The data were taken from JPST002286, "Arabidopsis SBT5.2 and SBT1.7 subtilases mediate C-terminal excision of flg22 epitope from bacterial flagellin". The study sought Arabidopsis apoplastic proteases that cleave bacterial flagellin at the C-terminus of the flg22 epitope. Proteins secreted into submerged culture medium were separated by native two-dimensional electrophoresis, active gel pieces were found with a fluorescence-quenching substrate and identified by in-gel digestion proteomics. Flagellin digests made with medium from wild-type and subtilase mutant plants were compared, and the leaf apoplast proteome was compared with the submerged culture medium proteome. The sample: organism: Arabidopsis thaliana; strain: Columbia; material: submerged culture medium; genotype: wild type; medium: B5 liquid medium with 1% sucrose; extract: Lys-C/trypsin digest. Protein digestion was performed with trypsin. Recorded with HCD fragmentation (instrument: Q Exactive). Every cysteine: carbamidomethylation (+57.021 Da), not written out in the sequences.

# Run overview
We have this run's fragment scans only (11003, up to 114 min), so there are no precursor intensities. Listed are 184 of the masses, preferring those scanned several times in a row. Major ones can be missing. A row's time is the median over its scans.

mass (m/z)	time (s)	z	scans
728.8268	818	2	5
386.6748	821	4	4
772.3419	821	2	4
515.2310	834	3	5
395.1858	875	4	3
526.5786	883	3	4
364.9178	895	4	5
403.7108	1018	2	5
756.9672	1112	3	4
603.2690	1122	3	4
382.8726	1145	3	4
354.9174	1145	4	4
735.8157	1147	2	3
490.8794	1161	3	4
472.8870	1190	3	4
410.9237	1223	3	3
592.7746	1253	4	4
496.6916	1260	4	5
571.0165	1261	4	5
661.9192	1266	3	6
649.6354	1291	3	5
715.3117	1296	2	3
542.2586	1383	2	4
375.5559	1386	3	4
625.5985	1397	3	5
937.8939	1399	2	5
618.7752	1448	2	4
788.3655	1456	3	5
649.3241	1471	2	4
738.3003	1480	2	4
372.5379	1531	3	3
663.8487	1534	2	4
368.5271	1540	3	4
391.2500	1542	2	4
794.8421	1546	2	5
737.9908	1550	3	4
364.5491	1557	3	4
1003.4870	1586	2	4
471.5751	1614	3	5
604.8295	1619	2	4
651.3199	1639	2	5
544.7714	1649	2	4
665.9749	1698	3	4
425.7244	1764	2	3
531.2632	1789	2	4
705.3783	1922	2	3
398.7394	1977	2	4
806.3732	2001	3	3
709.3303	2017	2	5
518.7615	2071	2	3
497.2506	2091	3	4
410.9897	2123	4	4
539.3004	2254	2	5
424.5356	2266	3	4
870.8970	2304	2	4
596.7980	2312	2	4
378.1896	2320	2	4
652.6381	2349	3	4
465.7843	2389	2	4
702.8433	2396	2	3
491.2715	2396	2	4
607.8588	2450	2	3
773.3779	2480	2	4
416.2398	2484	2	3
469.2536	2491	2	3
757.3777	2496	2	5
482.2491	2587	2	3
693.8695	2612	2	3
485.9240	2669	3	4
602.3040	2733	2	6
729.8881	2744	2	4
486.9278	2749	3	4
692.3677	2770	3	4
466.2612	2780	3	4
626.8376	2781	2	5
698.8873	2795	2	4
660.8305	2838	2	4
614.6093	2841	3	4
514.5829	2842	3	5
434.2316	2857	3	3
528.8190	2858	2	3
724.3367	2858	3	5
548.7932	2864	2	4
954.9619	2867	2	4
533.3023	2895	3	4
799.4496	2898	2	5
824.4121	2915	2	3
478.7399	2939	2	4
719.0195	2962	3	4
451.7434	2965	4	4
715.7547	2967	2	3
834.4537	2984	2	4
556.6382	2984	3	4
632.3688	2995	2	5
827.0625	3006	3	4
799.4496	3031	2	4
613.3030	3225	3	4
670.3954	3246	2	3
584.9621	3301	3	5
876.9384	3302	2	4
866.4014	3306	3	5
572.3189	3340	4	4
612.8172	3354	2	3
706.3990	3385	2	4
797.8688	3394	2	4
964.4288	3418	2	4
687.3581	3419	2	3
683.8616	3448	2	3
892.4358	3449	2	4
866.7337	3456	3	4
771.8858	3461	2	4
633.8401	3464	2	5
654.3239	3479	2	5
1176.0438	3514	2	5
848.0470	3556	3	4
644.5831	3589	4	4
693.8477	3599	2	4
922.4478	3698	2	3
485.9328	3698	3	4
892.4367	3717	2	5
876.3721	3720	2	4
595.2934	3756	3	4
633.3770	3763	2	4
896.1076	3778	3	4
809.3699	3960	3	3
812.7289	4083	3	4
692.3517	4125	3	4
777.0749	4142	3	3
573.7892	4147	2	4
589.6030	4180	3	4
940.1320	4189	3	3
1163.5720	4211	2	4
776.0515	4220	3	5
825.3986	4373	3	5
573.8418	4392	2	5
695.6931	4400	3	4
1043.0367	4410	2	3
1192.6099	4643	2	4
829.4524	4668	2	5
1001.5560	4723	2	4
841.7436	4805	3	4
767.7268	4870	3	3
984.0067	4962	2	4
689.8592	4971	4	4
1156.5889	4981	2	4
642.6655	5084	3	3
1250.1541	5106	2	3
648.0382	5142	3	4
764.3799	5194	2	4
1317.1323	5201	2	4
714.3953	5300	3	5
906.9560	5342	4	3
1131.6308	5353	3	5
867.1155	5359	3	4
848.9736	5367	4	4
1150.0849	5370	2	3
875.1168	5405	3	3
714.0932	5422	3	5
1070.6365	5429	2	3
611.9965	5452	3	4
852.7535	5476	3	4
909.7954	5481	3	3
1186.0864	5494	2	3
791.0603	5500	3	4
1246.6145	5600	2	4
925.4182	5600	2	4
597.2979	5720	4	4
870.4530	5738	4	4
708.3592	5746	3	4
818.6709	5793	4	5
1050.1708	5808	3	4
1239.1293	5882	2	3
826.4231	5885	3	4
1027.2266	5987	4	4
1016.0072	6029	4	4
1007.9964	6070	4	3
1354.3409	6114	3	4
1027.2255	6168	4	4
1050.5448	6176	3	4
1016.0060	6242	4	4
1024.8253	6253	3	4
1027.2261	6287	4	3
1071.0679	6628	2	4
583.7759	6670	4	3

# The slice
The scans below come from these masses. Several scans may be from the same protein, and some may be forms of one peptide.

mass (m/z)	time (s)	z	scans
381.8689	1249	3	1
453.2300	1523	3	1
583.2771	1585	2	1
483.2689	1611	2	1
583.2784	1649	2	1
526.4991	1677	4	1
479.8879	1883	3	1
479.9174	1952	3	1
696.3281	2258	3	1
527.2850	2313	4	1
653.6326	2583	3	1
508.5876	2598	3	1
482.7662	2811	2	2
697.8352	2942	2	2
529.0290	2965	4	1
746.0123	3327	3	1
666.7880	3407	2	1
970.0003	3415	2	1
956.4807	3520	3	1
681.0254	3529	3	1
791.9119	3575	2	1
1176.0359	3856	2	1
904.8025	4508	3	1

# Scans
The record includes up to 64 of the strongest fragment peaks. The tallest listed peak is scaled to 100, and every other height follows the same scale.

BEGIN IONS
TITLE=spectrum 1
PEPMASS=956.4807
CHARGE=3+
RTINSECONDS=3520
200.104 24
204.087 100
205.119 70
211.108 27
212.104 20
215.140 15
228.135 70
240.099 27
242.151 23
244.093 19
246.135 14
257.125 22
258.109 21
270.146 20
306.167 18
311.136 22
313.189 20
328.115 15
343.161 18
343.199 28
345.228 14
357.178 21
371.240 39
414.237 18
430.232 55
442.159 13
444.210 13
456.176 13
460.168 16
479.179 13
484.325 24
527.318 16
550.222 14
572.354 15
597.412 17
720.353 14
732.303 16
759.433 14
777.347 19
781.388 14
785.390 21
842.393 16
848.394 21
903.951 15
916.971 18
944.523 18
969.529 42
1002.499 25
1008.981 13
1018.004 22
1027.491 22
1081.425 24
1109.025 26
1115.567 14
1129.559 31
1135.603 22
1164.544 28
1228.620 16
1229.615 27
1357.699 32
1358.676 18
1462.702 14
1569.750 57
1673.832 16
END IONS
Proposed peptide: not identified

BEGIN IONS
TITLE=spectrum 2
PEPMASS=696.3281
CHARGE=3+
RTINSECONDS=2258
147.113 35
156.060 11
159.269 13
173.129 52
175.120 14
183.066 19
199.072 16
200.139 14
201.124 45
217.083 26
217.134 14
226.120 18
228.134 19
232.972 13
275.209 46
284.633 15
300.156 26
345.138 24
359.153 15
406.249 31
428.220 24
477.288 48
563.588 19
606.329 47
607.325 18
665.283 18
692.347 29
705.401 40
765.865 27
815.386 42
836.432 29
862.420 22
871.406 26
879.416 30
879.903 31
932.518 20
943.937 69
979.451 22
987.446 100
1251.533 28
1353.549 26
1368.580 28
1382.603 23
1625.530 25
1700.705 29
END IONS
Proposed peptide: LSEQTERYDEMVEAMKK, firm, 99%
Protein: 14-3-3-like protein GF14 epsilon (GRF10, P48347, Arabidopsis thaliana)
What each peak is: 987.446 y16++ | 943.937 y15++ | 173.129 a2 | 477.288 y4 | 606.329 y5 | 275.209 y2 | 201.124 b2 | 815.386 y13++ | 705.401 y6 | 147.113 y1 | 406.249 y3 | 879.416 y14++ | 836.432 y7 | 300.156 internal-VEA | 217.083 internal-SE | 1382.603 b11 | 199.072 internal-SE-H2O

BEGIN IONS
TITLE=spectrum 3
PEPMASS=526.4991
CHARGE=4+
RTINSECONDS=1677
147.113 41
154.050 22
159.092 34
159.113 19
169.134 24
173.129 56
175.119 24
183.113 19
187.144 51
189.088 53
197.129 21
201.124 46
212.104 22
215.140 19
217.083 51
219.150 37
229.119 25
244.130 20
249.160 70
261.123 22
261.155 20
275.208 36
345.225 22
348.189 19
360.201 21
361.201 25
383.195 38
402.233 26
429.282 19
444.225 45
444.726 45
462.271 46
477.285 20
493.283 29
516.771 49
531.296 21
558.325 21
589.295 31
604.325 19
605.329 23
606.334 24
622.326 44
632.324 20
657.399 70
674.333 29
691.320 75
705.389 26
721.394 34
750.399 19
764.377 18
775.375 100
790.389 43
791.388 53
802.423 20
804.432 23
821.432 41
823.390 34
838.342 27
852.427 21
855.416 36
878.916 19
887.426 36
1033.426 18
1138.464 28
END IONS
Against scan 2, the neutral mass is about 16.00 Da heavier. Recurring here: scan 2's b2, y1 and y2. Moved by the same mass, divided by the ion's charge: that scan's y4 to 493.283, y5 to 622.326, y6 to 721.394, y13++ to 823.390.
Proposed peptide: LSEQTERYDEMVEAM(ox)KK, firm, 98%
Protein: 14-3-3-like protein GF14 epsilon (GRF10, P48347, Arabidopsis thaliana)
What each peak is: 657.399 y6-CH4SO | 173.129 a2 | 791.388 y13-CH4SO++ | 201.124 b2 | 622.326 y5 | 147.113 y1 | 275.208 y2 | 823.390 y13++ | 721.394 y6 | 493.283 y4 | 361.201 y6++ | 558.325 y5-CH4SO | 429.282 y4-CH4SO | 183.113 b2-H2O

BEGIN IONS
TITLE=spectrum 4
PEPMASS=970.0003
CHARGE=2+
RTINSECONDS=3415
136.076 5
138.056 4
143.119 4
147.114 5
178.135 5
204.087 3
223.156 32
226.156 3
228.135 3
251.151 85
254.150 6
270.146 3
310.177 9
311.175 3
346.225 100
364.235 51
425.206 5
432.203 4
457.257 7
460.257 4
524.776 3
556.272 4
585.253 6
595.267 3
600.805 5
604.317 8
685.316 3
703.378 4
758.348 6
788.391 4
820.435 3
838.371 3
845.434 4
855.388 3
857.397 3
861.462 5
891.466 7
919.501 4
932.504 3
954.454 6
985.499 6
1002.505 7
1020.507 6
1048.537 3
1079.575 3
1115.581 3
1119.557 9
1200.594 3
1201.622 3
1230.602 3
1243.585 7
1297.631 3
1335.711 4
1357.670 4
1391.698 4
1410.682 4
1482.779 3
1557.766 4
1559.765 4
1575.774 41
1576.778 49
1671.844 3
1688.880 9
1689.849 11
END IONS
Proposed peptide: HLIPSSNAVESTVFFYK, firm, 99%
Protein: 14-3-3-like protein GF14 epsilon (GRF10, P48347, Arabidopsis thaliana)
What each peak is: 346.225 b3-H2O | 251.151 b2 | 364.235 b3 | 1576.778 y14 isotope | 1575.774 y14 | 223.156 a2 | 310.177 y2 | 1688.880 y15 | 604.317 y4 | 891.466 y7 | 1002.505 y8-H2O | 1020.507 y8 | 136.076 Imm-Y | 147.114 y1 | 919.501 b9 | 1557.766 y14-H2O | 460.257 b9++ | 703.378 y5 | 1391.698 y12 | 556.272 internal-PSSNAV | 788.391 y14++ | 1335.711 b13 | 1048.537 b10 | 1671.844 y15-NH3 | 524.776 b10++ | 820.435 b8 | 1482.779 b14

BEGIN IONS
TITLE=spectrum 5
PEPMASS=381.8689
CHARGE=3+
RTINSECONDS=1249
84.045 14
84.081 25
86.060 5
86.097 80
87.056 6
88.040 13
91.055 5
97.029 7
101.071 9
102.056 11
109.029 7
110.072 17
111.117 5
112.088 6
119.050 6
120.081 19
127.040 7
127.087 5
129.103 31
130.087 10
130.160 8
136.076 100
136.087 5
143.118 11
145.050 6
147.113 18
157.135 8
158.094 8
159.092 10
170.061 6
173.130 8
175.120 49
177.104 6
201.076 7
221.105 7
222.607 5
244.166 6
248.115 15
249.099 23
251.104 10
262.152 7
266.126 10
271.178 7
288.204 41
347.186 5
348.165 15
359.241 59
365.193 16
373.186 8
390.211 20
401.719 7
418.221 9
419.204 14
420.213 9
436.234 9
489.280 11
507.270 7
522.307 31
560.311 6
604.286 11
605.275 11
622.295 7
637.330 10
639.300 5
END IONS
Proposed peptide: QHVAADYALR, firm, 99%
Protein: Alpha-mannosidase At3g26720 (At3g26720, P94078, Arabidopsis thaliana)
What each peak is: 136.076 Imm-Y | 86.097 Imm-L/I | 359.241 y3 | 175.120 y1 | 288.204 y2 | 522.307 y4 | 249.099 b2-NH3 | 390.211 y7++ | 110.072 Imm-H | 365.193 b3 | 248.115 b2-H2O | 348.165 b3-NH3 | 419.204 b4-NH3 | 84.045 Imm-Q-NH3 | 88.040 Imm-D | 605.275 b6-NH3 | 604.286 b6-H2O | 637.330 y5 | 266.126 b2 | 436.234 b4 | 418.221 b4-H2O | 101.071 a1 | 158.094 y1-NH3 | 507.270 b5 | 622.295 b6 | 271.178 y2-NH3 | 112.088 Imm-R-NH3 | 347.186 b3-H2O

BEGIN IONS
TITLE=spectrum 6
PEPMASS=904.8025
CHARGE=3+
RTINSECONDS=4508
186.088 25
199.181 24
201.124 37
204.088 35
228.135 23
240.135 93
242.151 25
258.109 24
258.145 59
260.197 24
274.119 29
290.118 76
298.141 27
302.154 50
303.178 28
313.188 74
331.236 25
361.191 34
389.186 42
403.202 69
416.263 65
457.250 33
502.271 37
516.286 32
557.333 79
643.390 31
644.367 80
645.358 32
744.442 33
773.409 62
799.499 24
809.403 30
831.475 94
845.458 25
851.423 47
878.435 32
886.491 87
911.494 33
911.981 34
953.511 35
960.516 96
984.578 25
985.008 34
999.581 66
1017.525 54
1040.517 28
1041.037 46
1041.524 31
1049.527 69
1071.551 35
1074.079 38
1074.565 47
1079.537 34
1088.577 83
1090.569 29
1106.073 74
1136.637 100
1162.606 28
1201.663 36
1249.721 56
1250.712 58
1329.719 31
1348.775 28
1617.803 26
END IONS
Proposed peptide: VTGMLLEM(ox)DQTEVLHLLESPEALK, firm, 99%
Protein: Polyadenylate-binding protein 2 (PAB2, P42731, Arabidopsis thaliana) (or a close relative)
What each peak is: 1136.637 y10 | 240.135 b3-H2O | 886.491 y8 | 644.367 y6 | 557.333 y5 | 290.118 internal-TGM | 1106.073 y19++ | 403.202 internal-TGML | 1049.527 y18++ | 999.581 y9 | 773.409 y7 | 258.145 b3 | 1249.721 y11 | 1017.525 y18-CH4SO++ | 302.154 internal-GML | 389.186 b4 | 201.124 b2 | 502.271 b5 | 985.008 y17++ | 361.191 a4 | 911.494 y16++ | 1040.517 y18-H2O++ | 1162.606 y20++ | 1348.775 y12 | 298.141 internal-PEA | 331.236 y3 | 845.458 y15-NH3++ | 260.197 y2

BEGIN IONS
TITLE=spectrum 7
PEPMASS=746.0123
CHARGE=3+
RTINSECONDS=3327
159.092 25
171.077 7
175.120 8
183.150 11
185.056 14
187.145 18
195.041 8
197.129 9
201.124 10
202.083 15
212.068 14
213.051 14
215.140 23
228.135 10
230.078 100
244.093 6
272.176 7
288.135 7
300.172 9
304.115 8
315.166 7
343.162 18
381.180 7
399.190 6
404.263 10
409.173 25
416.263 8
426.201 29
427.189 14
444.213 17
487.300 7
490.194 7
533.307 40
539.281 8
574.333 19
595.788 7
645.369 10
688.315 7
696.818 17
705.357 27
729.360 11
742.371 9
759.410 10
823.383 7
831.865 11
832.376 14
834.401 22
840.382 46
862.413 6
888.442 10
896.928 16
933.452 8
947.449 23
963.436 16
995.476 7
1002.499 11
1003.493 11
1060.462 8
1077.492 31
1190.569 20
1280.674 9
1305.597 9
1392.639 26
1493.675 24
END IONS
Proposed peptide: DNLTLWTSDLNEEGDERTK, good, 90%
Protein: 14-3-3-like protein GF14 epsilon (GRF10, P48347, Arabidopsis thaliana)
What each peak is: 230.078 b2 | 840.382 y14++ | 533.307 y4 | 1077.492 y9 | 426.201 b4-H2O | 705.357 y6 | 1392.639 y12 | 159.092 Imm-W | 1493.675 y13 | 215.140 internal-LT | 947.449 y16++ | 834.401 y7 | 1190.569 y10 | 187.145 internal-LT-CO | 343.162 b3 | 696.818 y12++ | 444.213 b4 | 896.928 y15++ | 963.436 y8 | 202.083 a2 | 212.068 b2-H2O | 213.051 b2-NH3 | 427.189 b4-NH3 | 831.865 y14-NH3++ | 228.135 internal-NL | 404.263 y3 | 1305.597 y11 | 197.129 internal-LT-H2O | 300.172 internal-LW | 1060.462 y9-NH3 | 539.281 b5-H2O | 304.115 internal-TSD | 272.176 internal-LW-CO | 315.166 a3 | 995.476 y17-NH3++ | 595.788 y10++ | 490.194 internal-WTSD | 288.135 internal-WT | 244.093 internal-NE

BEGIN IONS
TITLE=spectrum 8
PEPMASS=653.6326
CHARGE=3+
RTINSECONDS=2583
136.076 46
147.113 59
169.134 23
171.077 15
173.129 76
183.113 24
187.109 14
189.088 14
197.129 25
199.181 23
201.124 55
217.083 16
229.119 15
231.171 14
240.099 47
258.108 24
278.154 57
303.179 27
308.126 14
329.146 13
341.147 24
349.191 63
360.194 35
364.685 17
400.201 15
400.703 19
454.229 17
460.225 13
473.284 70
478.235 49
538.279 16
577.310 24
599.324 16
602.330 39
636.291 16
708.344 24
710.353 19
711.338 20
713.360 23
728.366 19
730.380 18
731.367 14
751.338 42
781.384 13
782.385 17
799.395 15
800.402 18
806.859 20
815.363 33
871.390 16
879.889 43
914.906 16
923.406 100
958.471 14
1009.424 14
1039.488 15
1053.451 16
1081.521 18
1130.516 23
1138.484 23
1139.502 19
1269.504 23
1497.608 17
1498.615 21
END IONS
Against scan 2, this peptide measures about 128.09 Da lighter. Shared peaks include that scan's b2 and y1. Moved by the same mass, divided by the ion's charge: that scan's y3 to 278.154 (y2 here), y5 to 478.235 (y4 here), y7 to 708.344 (y6 here), y13++ to 751.338 (y12++ here), y14++ to 815.363 (y13++ here).
Proposed peptide: LSEQTERYDEMVEAMK, firm, 99%
Protein: 14-3-3-like protein GF14 epsilon (GRF10, P48347, Arabidopsis thaliana)
What each peak is: 923.406 y15++ | 173.129 a2 | 349.191 y3 | 147.113 y1 | 278.154 y2 | 201.124 b2 | 478.235 y4 | 240.099 internal-EQ-H2O | 136.076 Imm-Y | 879.889 y14++ | 751.338 y12++ | 815.363 y13++ | 708.344 y6 | 183.113 b2-H2O | 258.108 internal-EQ | 806.859 y13-NH3++ | 636.291 y10++ | 217.083 internal-SE | 229.119 internal-VE | 189.088 internal-SE-CO | 460.225 y4-H2O
Another precursor seems to contribute: SAPVYITVGDGGNQEGLAGR (3+, m/z 654.33): 303.179 y3 | 473.284 y5 | 602.330 y6 | 958.471 y10 | 1130.516 y12

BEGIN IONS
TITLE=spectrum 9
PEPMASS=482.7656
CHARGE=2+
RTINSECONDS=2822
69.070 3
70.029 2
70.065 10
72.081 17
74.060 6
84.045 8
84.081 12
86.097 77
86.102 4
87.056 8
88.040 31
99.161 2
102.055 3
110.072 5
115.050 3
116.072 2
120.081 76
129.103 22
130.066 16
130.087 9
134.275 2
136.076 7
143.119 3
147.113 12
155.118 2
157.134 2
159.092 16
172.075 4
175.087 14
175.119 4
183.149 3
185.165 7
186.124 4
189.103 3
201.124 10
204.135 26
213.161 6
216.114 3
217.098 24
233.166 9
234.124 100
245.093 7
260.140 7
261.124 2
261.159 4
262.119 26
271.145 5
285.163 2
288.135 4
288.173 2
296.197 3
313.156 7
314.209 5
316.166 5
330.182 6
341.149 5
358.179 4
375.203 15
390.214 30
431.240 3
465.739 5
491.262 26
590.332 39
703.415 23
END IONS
Proposed peptide: NFIVTWGK, firm, 99%
Protein: Probable xyloglucan endotransglucosylase/hydrolase protein 26 (XTH26, Q9SVV2, Arabidopsis thaliana)
What each peak is: 234.124 a2 | 86.097 Imm-L/I | 120.081 Imm-F | 590.332 y5 | 390.214 y3 | 204.135 y2 | 262.119 b2 | 491.262 y4 | 703.415 y6 | 129.103 y1-H2O | 72.081 Imm-V | 159.092 Imm-W | 375.203 b3 | 84.081 Imm-K-NH3 | 147.113 y1 | 201.124 internal-VT | 233.166 internal-FI-CO | 130.087 y1-NH3 | 87.056 a1 | 260.140 internal-TW-CO | 245.093 b2-NH3 | 185.165 internal-IV-CO | 74.060 Imm-T | 213.161 internal-IV | 314.209 internal-IVT | 288.135 internal-TW | 186.124 y2-H2O | 261.159 internal-FI | 358.179 b3-NH3 | 296.197 internal-IVT-H2O

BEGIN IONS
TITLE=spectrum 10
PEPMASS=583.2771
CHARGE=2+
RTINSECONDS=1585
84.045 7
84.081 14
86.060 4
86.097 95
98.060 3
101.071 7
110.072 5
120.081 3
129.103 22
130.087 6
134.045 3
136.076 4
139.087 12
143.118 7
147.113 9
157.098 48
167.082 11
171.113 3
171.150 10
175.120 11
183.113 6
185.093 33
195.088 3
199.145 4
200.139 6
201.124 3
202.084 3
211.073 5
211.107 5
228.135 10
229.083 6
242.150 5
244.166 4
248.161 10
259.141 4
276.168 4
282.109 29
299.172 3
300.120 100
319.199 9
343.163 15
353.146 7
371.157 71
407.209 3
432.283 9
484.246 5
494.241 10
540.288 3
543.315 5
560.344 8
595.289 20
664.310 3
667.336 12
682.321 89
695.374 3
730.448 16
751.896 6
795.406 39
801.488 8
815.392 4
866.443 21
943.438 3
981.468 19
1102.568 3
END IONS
Proposed peptide: DPSALYETNR, fair, 70% or DPSLAYETNR, speculative, 5%
These differ by one swap of neighbours.
What each peak is, taking the likeliest candidate: 300.120 b3 | 86.097 Imm-L/I | 682.321 y5 | 371.157 b4 | 795.406 y6 | 185.093 a2 | 282.109 b3-H2O | 866.443 y7 | 343.163 a4 | 175.120 y1 | 84.045 Imm-E-H2O | 353.146 b4-H2O | 484.246 b5 | 136.076 Imm-Y | 664.310 y5-H2O

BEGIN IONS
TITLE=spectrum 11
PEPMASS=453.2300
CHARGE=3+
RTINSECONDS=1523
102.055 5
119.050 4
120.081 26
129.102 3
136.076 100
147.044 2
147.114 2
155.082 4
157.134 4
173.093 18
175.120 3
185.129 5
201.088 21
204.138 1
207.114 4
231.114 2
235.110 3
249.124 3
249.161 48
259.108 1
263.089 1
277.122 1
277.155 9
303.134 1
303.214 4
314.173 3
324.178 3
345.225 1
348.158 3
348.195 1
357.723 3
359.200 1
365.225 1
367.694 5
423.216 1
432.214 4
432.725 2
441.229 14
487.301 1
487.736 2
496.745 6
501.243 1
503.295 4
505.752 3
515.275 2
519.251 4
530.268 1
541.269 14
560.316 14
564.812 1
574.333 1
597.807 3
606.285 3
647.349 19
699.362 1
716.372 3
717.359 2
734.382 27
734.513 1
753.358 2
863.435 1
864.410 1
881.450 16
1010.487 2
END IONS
Proposed peptide: YLAEFSSGAERK, firm, 99%
Protein: 14-3-3-like protein GF14 epsilon (GRF10, P48347, Arabidopsis thaliana)
What each peak is: 136.076 Imm-Y | 249.161 a2 | 734.382 y7 | 120.081 Imm-F | 201.088 internal-AE | 647.349 y6 | 173.093 internal-AE-CO | 881.450 y8 | 541.269 y10++ | 560.316 y5 | 441.229 y8++ | 277.155 b2 | 496.745 y9-H2O++ | 102.055 Imm-E | 185.129 internal-LA | 367.694 y7++ | 303.214 y2 | 157.134 internal-LA-CO | 207.114 internal-FS-CO | 503.295 y4 | 606.285 b11++ | 597.807 y11++ | 235.110 internal-FS | 348.158 internal-AEF | 505.752 y9++ | 314.173 internal-LAE | 324.178 y6++ | 716.372 y7-H2O | 129.102 y1-H2O | 1010.487 y9 | 147.114 y1 | 717.359 y7-NH3 | 863.435 y8-H2O | 348.195 b3

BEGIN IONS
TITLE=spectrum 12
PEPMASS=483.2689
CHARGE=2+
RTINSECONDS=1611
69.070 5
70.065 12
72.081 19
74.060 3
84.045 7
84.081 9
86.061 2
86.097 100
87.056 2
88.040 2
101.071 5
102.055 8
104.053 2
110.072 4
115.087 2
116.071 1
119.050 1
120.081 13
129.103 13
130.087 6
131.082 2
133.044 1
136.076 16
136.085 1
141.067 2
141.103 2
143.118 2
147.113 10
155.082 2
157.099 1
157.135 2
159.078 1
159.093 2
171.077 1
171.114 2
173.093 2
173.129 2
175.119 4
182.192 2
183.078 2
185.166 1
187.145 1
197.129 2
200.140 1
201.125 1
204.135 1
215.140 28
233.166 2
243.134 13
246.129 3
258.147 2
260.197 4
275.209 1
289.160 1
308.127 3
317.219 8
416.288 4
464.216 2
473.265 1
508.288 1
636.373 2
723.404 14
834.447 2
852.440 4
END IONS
Proposed peptide: IESGYVGLK, firm, 99%
Protein: Mannosyl-oligosaccharide 1,2-alpha-mannosidase MNS2 (MNS2, Q8H116, Arabidopsis thaliana)
What each peak is: 86.097 Imm-L/I | 215.140 a2 | 72.081 Imm-V | 136.076 Imm-Y | 723.404 y7 | 129.103 y1-H2O | 243.134 b2 | 147.113 y1 | 84.081 Imm-K-NH3 | 317.219 y3 | 102.055 Imm-E | 84.045 Imm-E-H2O | 130.087 y1-NH3 | 416.288 y4 | 260.197 y2 | 852.440 y8 | 308.127 internal-SGY | 143.118 internal-GL-CO | 636.373 y6 | 171.114 internal-GL | 157.099 internal-VG

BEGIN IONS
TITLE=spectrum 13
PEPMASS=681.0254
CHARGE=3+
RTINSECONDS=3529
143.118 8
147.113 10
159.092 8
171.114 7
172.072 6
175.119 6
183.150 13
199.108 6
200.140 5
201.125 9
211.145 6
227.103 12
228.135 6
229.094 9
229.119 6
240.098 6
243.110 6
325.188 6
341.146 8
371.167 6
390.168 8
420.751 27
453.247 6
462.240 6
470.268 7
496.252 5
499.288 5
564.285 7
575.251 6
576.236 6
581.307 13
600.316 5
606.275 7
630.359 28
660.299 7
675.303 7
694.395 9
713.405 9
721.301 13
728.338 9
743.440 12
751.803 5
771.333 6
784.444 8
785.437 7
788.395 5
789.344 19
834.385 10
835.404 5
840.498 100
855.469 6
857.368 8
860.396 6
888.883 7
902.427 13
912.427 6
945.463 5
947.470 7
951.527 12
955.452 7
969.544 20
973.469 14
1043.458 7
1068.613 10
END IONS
Proposed peptide: GGPEYADVLAVEPINQQIK, firm, 99%
Protein: Glycine zipper 2TM domain-containing protein (PSPTO_1417, Q887A6, Pseudomonas syringae)
What each peak is: 840.498 y7 | 630.359 y5 | 420.751 y7++ | 969.544 y8 | 789.344 b8 | 973.469 b10 | 902.427 b9 | 183.150 internal-PI-CO | 581.307 internal-PINQQ | 227.103 internal-PE | 743.440 y6 | 951.527 y8-H2O | 147.113 y1 | 1068.613 y9 | 694.395 internal-PINQQI | 201.125 internal-VE-CO | 143.118 internal-AV-CO | 341.146 b4 | 390.168 internal-PEY | 675.303 internal-PEYADV | 171.114 internal-AV | 955.452 b10-H2O | 576.236 internal-PEYAD | 229.119 internal-VE | 575.251 b6 | 453.247 internal-PINQ | 771.333 b8-H2O | 371.167 internal-NQQ | 199.108 internal-PE-CO | 211.145 internal-PI | 325.188 internal-PIN | 228.135 internal-IN | 243.110 internal-NQ | 200.140 internal-IN-CO | 499.288 y4-NH3

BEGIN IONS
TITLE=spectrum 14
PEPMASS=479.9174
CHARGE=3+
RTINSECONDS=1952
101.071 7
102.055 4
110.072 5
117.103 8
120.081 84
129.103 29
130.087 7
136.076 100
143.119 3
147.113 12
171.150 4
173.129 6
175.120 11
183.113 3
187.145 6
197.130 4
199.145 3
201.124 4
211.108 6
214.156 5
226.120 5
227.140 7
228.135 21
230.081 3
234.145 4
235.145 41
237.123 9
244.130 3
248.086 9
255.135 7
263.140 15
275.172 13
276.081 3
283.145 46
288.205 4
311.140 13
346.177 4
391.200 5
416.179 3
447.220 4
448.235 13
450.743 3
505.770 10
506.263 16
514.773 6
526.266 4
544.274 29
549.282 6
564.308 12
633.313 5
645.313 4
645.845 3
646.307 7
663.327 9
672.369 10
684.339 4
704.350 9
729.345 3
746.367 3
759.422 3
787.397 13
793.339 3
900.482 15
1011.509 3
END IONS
Proposed peptide: FYVQIDKPGDGAK, firm, 99%
Protein: Alpha-mannosidase At3g26720 (At3g26720, P94078, Arabidopsis thaliana)
What each peak is: 136.076 Imm-Y | 120.081 Imm-F | 283.145 a2 | 235.145 internal-YV-CO | 544.274 y6 | 129.103 y1-H2O | 228.135 internal-VQ | 506.263 y10-NH3++ | 263.140 internal-YV | 900.482 y9 | 311.140 b2 | 275.172 y3 | 787.397 y8 | 564.308 y11++ | 147.113 y1 | 505.770 y10-H2O++ | 672.369 y7 | 130.087 y1-NH3 | 101.071 Imm-Q | 514.773 y10++ | 391.200 internal-YVQ | 201.124 y2-NH3 | 447.220 y5 | 526.266 y6-H2O | 244.130 internal-DK | 1011.509 y10-NH3 | 645.845 y12++ | 450.743 y9++

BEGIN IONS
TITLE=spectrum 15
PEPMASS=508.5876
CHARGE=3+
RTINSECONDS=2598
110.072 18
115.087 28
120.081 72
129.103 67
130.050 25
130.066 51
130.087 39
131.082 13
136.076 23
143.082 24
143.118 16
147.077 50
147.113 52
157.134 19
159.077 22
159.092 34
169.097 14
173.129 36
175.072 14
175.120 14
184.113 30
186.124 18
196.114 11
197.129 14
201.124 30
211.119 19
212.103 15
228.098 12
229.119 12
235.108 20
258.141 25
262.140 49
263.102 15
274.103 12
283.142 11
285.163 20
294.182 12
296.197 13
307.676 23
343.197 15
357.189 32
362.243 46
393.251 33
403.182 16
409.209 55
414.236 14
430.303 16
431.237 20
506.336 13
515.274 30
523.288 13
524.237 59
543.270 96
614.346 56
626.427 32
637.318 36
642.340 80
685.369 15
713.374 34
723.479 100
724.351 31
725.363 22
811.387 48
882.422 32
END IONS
Proposed peptide: AREWVASSLDFDK, firm, 99%
Protein: Mannosyl-oligosaccharide 1,2-alpha-mannosidase MNS2 (MNS2, Q8H116, Arabidopsis thaliana) (or a close relative)
What each peak is: 543.270 b4 | 642.340 b5 | 120.081 Imm-F | 129.103 y1-H2O | 524.237 y4 | 614.346 a5 | 409.209 y3 | 147.113 y1 | 262.140 y2 | 811.387 y7 | 130.087 y1-NH3 | 637.318 y5 | 159.092 Imm-W | 713.374 b6 | 882.422 y8 | 357.189 b3 | 724.351 y6 | 515.274 a4 | 211.119 b2-NH3 | 403.182 internal-SSLD
Another precursor seems to contribute: AASALSSNVPPVVLAK (3+, m/z 508.63): 143.082 b2 | 414.236 b5 | 430.303 y4 | 626.427 y6 | 723.479 y7

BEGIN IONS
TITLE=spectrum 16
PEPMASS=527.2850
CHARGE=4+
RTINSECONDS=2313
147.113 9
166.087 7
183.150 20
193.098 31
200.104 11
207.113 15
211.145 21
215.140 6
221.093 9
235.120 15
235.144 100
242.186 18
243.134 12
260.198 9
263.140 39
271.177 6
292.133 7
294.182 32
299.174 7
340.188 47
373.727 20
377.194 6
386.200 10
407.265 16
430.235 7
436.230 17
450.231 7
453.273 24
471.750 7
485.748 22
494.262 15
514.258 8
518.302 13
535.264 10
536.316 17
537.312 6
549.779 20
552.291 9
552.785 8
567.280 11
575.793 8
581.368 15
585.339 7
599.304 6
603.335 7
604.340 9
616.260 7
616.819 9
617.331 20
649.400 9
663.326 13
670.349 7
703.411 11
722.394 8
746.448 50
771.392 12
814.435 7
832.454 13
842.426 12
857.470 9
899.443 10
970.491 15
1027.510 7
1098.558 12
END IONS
Proposed peptide: VYAGAVHPHTAQQPLELKF, firm, 99%
Protein: Large ribosomal subunit protein uL13 (rplM, Q87WW7, Pseudomonas syringae)
What each peak is: 235.144 a2 | 746.448 y6 | 340.188 internal-PLE | 263.140 b2 | 294.182 y2 | 453.273 internal-PLEL | 373.727 y6++ | 536.316 y4 | 407.265 y3 | 581.368 internal-PLELK | 663.326 internal-PHTAQQ | 518.302 y4-H2O | 567.280 b16+++ | 200.104 internal-AGA | 535.264 internal-PHTAQ | 857.470 y7-NH3 | 649.400 y5 | 616.819 b12++ | 552.785 b11++ | 166.087 y1 | 292.133 internal-YAG | 299.174 internal-AGAV | 814.435 y14-NH3++ | 537.312 y9++

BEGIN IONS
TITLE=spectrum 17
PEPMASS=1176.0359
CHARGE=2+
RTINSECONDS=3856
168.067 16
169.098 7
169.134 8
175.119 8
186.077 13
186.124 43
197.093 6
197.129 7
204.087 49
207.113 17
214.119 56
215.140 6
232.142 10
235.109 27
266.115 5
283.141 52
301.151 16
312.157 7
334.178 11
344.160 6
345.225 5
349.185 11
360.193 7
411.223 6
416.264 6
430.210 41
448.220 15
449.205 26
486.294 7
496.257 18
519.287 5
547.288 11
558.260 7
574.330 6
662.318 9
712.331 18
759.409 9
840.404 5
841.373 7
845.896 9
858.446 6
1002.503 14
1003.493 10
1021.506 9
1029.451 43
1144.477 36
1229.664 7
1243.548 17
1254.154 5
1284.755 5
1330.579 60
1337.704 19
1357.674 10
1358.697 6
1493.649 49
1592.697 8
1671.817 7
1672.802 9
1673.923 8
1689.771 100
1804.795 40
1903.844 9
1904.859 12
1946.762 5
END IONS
Proposed peptide: NVSFVDPVYSVDSTESEFSSR, firm, 99%
Protein: Prolyl endopeptidase (C24_LOCUS4033, A0A5S9WNP3, Arabidopsis thaliana)
What each peak is: 1689.771 y15 | 1330.579 y12 | 214.119 b2 | 283.141 b3-H2O | 1493.649 y13 | 186.124 a2 | 1029.451 y9 | 430.210 b4-H2O | 1804.795 y16 | 1144.477 y10 | 235.109 internal-SF | 449.205 internal-SFVD | 712.331 y6 | 496.257 y4 | 1243.548 y11 | 207.113 internal-SF-CO | 301.151 b3 | 448.220 b4 | 1904.859 y17 isotope | 349.185 y3 | 334.178 internal-VSF | 547.288 b5 | 1003.493 b9-H2O | 1903.844 y17 | 662.318 b6 | 1021.506 b9 | 1592.697 y14 | 175.119 y1 | 169.134 internal-PV-CO | 841.373 y7 | 312.157 internal-VDP | 197.129 internal-PV | 360.193 internal-PVY | 197.093 b2-NH3 | 858.446 b8 | 411.223 internal-VDPV

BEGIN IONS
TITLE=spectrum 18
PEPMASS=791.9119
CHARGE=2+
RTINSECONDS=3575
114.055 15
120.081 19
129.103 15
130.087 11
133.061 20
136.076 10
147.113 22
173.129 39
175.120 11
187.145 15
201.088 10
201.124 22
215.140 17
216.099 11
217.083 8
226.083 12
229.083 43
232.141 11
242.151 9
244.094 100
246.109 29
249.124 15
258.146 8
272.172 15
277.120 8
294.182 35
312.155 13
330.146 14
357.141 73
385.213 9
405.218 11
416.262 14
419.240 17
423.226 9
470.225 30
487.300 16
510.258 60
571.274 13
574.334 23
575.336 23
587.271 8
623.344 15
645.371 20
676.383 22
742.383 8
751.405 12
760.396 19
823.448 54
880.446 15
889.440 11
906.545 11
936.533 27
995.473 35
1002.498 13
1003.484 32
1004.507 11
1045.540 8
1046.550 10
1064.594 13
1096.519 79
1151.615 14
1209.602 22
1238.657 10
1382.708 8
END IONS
Proposed peptide: SLGSSSQIFTGVFPR, firm, 99%
Protein: Alpha-mannosidase At3g26720 (At3g26720, P94078, Arabidopsis thaliana)
What each peak is: 823.448 y7 | 173.129 a2 | 936.533 y8 | 575.336 y5 | 201.124 b2 | 676.383 y6 | 120.081 Imm-F | 419.240 y3 | 272.172 y2 | 1151.615 y10 | 1064.594 y9 | 889.440 b9-H2O | 405.218 internal-FTGV | 175.120 y1 | 1238.657 y11 | 258.146 b3 | 1382.708 y13 | 742.383 b8-H2O

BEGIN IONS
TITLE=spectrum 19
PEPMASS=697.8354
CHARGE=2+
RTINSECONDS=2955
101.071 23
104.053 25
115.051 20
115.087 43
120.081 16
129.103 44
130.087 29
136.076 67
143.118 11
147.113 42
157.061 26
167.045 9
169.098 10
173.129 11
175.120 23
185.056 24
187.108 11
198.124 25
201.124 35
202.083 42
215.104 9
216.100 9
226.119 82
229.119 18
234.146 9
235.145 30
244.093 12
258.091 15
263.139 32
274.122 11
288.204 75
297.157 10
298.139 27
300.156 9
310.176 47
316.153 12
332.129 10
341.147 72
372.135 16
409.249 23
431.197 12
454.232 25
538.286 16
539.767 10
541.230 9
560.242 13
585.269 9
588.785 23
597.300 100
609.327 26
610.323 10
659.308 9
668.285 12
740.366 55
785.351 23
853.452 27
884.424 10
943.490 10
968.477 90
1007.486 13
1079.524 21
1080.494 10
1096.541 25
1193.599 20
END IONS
Proposed peptide: SNPQDIMAEVYK, firm, 99%
Protein: Cathepsin B-like protease 3 (CATHB3, Q94K85, Arabidopsis thaliana)
What each peak is: 597.300 y10++ | 968.477 y8 | 226.119 internal-PQ | 341.147 internal-PQD | 136.076 Imm-Y | 740.366 y6 | 310.176 y2 | 129.103 y1-H2O | 147.113 y1 | 202.083 b2 | 201.124 internal-DI-CO | 263.139 internal-VY | 235.145 internal-VY-CO | 130.087 y1-NH3 | 853.452 y7 | 609.327 y5 | 1096.541 y9 | 198.124 internal-PQ-CO | 104.053 Imm-M | 454.232 internal-PQDI | 185.056 b2-NH3 | 101.071 Imm-Q | 588.785 y10-NH3++ | 409.249 y3 | 1079.524 y9-NH3 | 1193.599 y10 | 229.119 internal-DI | 538.286 y4 | 244.093 internal-QD | 431.197 internal-DIMA | 332.129 internal-MAE | 539.767 y9-H2O++ | 216.100 internal-QD-CO | 585.269 internal-PQDIM | 300.156 internal-AEV

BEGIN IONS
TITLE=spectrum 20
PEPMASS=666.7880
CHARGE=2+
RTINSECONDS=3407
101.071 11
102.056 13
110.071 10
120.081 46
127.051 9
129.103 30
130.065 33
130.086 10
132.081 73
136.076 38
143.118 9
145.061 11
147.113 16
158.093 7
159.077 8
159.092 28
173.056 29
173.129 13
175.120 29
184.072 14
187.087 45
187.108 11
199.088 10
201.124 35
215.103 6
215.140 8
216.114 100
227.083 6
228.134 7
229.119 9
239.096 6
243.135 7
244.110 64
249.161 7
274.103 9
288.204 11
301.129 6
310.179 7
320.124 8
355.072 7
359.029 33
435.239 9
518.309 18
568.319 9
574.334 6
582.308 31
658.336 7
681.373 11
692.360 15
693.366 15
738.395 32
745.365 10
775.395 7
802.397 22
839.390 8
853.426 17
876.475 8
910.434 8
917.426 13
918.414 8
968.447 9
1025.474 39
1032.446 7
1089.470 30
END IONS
Proposed peptide: GWGDDGYFM(ox)IR, firm, 99%
Protein: Cathepsin B-like protease 3 (CATHB3, Q94K85, Arabidopsis thaliana)
What each peak is: 216.114 a2 | 244.110 b2 | 120.081 Imm-F | 1025.474 y9-CH4SO | 136.076 Imm-Y | 738.395 y6-CH4SO | 582.308 y4 | 1089.470 y9 | 175.120 y1 | 159.092 Imm-W | 802.397 y6 | 518.309 y4-CH4SO | 853.426 y7-CH4SO | 917.426 y7 | 288.204 y2 | 681.373 y5-CH4SO | 745.365 y5 | 968.447 y8-CH4SO | 435.239 y3 | 158.093 y1-NH3 | 1032.446 y8 | 301.129 b3

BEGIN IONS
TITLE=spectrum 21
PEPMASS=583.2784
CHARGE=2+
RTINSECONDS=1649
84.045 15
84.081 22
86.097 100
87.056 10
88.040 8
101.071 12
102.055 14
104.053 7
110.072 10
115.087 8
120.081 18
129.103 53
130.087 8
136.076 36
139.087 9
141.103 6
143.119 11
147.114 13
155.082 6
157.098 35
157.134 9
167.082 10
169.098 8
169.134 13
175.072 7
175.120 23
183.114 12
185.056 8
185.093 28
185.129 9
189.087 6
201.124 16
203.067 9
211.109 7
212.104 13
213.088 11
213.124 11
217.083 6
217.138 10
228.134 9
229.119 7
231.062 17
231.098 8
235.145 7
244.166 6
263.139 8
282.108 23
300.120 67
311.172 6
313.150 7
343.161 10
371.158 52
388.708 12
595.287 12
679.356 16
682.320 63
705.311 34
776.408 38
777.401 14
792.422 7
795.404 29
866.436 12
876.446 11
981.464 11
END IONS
Proposed peptide: DPSLAYETNR, good, 85% or DPSALYETNR, speculative, 5%
These differ by one swap of neighbours.
Protein: Nardilysin isoform X1 (LOC104229059, A0A1U7WJ19, Nicotiana sylvestris)
What each peak is, taking the likeliest candidate: 86.097 Imm-L/I | 300.120 b3 | 682.320 y5 | 136.076 Imm-Y | 185.093 a2 | 175.120 y1 | 282.108 b3-H2O | 84.045 Imm-E-H2O | 102.055 Imm-E | 866.436 y7 | 213.088 b2 | 87.056 Imm-N | 88.040 a1

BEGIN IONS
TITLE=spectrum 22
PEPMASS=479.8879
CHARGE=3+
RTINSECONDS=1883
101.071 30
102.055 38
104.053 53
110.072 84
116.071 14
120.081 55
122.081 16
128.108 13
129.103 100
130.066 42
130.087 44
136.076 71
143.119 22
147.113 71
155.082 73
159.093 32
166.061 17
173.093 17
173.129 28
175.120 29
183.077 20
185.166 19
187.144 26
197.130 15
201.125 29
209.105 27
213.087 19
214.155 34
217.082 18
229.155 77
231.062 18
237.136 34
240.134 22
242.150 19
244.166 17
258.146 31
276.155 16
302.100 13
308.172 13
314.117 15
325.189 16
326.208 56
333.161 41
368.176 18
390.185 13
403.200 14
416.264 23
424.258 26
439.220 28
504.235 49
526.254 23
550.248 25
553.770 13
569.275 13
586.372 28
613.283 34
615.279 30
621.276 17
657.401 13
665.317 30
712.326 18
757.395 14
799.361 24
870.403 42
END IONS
Proposed peptide: EAMVHAWSSYEK, firm, 99%
Protein: Mannosyl-oligosaccharide 1,2-alpha-mannosidase MNS2 (MNS2, Q8H116, Arabidopsis thaliana)
What each peak is: 129.103 y1-H2O | 110.072 Imm-H | 147.113 y1 | 136.076 Imm-Y | 104.053 Imm-M | 504.235 y8++ | 130.087 y1-NH3 | 870.403 y7 | 130.066 y2-NH3++ | 102.055 a1 | 613.283 y5 | 237.136 internal-VH | 159.093 Imm-W | 258.146 y2-H2O | 439.220 y3 | 209.105 internal-HA | 550.248 b5-H2O | 799.361 y6 | 526.254 y4 | 183.077 b2-H2O | 368.176 internal-MVH | 173.093 a2 | 621.276 b6-H2O | 276.155 y2 | 314.117 b3-H2O | 308.172 internal-VHA | 553.770 y9++

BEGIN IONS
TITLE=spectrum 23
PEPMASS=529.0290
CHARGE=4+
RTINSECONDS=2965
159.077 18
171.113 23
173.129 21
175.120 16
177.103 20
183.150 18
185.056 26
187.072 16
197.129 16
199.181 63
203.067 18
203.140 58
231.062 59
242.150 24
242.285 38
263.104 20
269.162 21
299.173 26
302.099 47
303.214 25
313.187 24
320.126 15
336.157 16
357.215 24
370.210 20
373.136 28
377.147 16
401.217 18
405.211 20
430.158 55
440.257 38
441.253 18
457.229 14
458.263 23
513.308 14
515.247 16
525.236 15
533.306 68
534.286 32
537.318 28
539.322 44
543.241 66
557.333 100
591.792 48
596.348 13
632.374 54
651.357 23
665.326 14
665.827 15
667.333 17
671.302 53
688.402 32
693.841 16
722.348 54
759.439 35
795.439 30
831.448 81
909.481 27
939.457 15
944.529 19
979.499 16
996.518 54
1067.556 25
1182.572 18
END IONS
Proposed peptide: KIDTVLGGFDASNYVTERK, firm, 99%
Protein: Prolyl endopeptidase (C24_LOCUS4033, A0A5S9WNP3, Arabidopsis thaliana)
What each peak is: 557.333 b5 | 533.306 y4 | 632.374 y5 | 996.518 y8 | 722.348 y13++ | 591.792 y10++ | 539.322 b5-H2O | 440.257 b4-H2O | 534.286 y9++ | 795.439 y6 | 909.481 y7 | 303.214 y2 | 1067.556 y9 | 357.215 b3 | 458.263 b4 | 1182.572 y10 | 377.147 internal-GGFD | 979.499 y8-NH3 | 693.841 y12++ | 320.126 internal-GFD | 665.827 y11++ isotope | 665.326 y11++

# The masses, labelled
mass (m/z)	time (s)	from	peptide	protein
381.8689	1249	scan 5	QHVAADYALR	At3g26720
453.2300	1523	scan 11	YLAEFSSGAERK	GRF10
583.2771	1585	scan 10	DPSALYETNR (uncertain)	-
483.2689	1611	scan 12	IESGYVGLK	MNS2
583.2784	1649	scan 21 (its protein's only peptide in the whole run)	DPSLAYETNR	Nardilysin isoform X1 (A0A1U7WJ19) (rests on one peptide)
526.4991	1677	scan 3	LSEQTERYDEMVEAM(ox)KK	GRF10
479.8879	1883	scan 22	EAMVHAWSSYEK	MNS2
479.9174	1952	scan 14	FYVQIDKPGDGAK	At3g26720
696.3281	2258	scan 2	LSEQTERYDEMVEAMKK	GRF10
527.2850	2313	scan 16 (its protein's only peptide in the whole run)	VYAGAVHPHTAQQPLELKF	rplM (rests on one peptide)
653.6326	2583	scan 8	LSEQTERYDEMVEAMK	GRF10
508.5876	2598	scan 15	AREWVASSLDFDK	MNS2 (or a close relative)
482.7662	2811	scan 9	NFIVTWGK	XTH26
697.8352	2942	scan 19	SNPQDIMAEVYK	CATHB3
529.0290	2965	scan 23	KIDTVLGGFDASNYVTERK	Prolyl endopeptidase (A0A5S9WNP3)
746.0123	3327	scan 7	DNLTLWTSDLNEEGDERTK	GRF10
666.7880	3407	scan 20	GWGDDGYFM(ox)IR	CATHB3
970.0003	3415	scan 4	HLIPSSNAVESTVFFYK	GRF10
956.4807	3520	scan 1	unknown	-
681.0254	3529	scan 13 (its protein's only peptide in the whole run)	GGPEYADVLAVEPINQQIK	Glycine zipper 2TM domain-containing protein (Q887A6) (rests on one peptide)
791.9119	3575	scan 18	SLGSSSQIFTGVFPR	At3g26720
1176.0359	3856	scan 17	NVSFVDPVYSVDSTESEFSSR	Prolyl endopeptidase (A0A5S9WNP3)
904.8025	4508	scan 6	VTGMLLEM(ox)DQTEVLHLLESPEALK	PAB2 (or a close relative)

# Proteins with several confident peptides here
- Scans 2, 3, 4, 7, 8 and 11: 5 peptides of 14-3-3-like protein GF14 epsilon (GRF10, P48347, Arabidopsis thaliana). These scans cover residues 14-30, 108-124, 132-143 and 227-245 of its 254 residues.
- Scans 5, 14 and 18: 3 peptides of Alpha-mannosidase At3g26720 (At3g26720, P94078, Arabidopsis thaliana). These scans cover residues 218-232, 419-428 and 838-850 of its 1019 residues.
- Scans 12, 15 and 22: 3 peptides of Mannosyl-oligosaccharide 1,2-alpha-mannosidase MNS2 (MNS2, Q8H116, Arabidopsis thaliana). These scans cover residues 104-115, 160-172 and 480-488 of its 572 residues. 1 of the peptides could also come from a close relative.
- Scans 17 and 23: 2 peptides of Prolyl endopeptidase (C24_LOCUS4033, A0A5S9WNP3, Arabidopsis thaliana). These scans cover residues 465-485 and 514-532 of its 797 residues.
- Scans 19 and 20: 2 peptides of Cathepsin B-like protease 3 (CATHB3, Q94K85, Arabidopsis thaliana). These scans cover residues 242-253 and 312-322 of its 359 residues.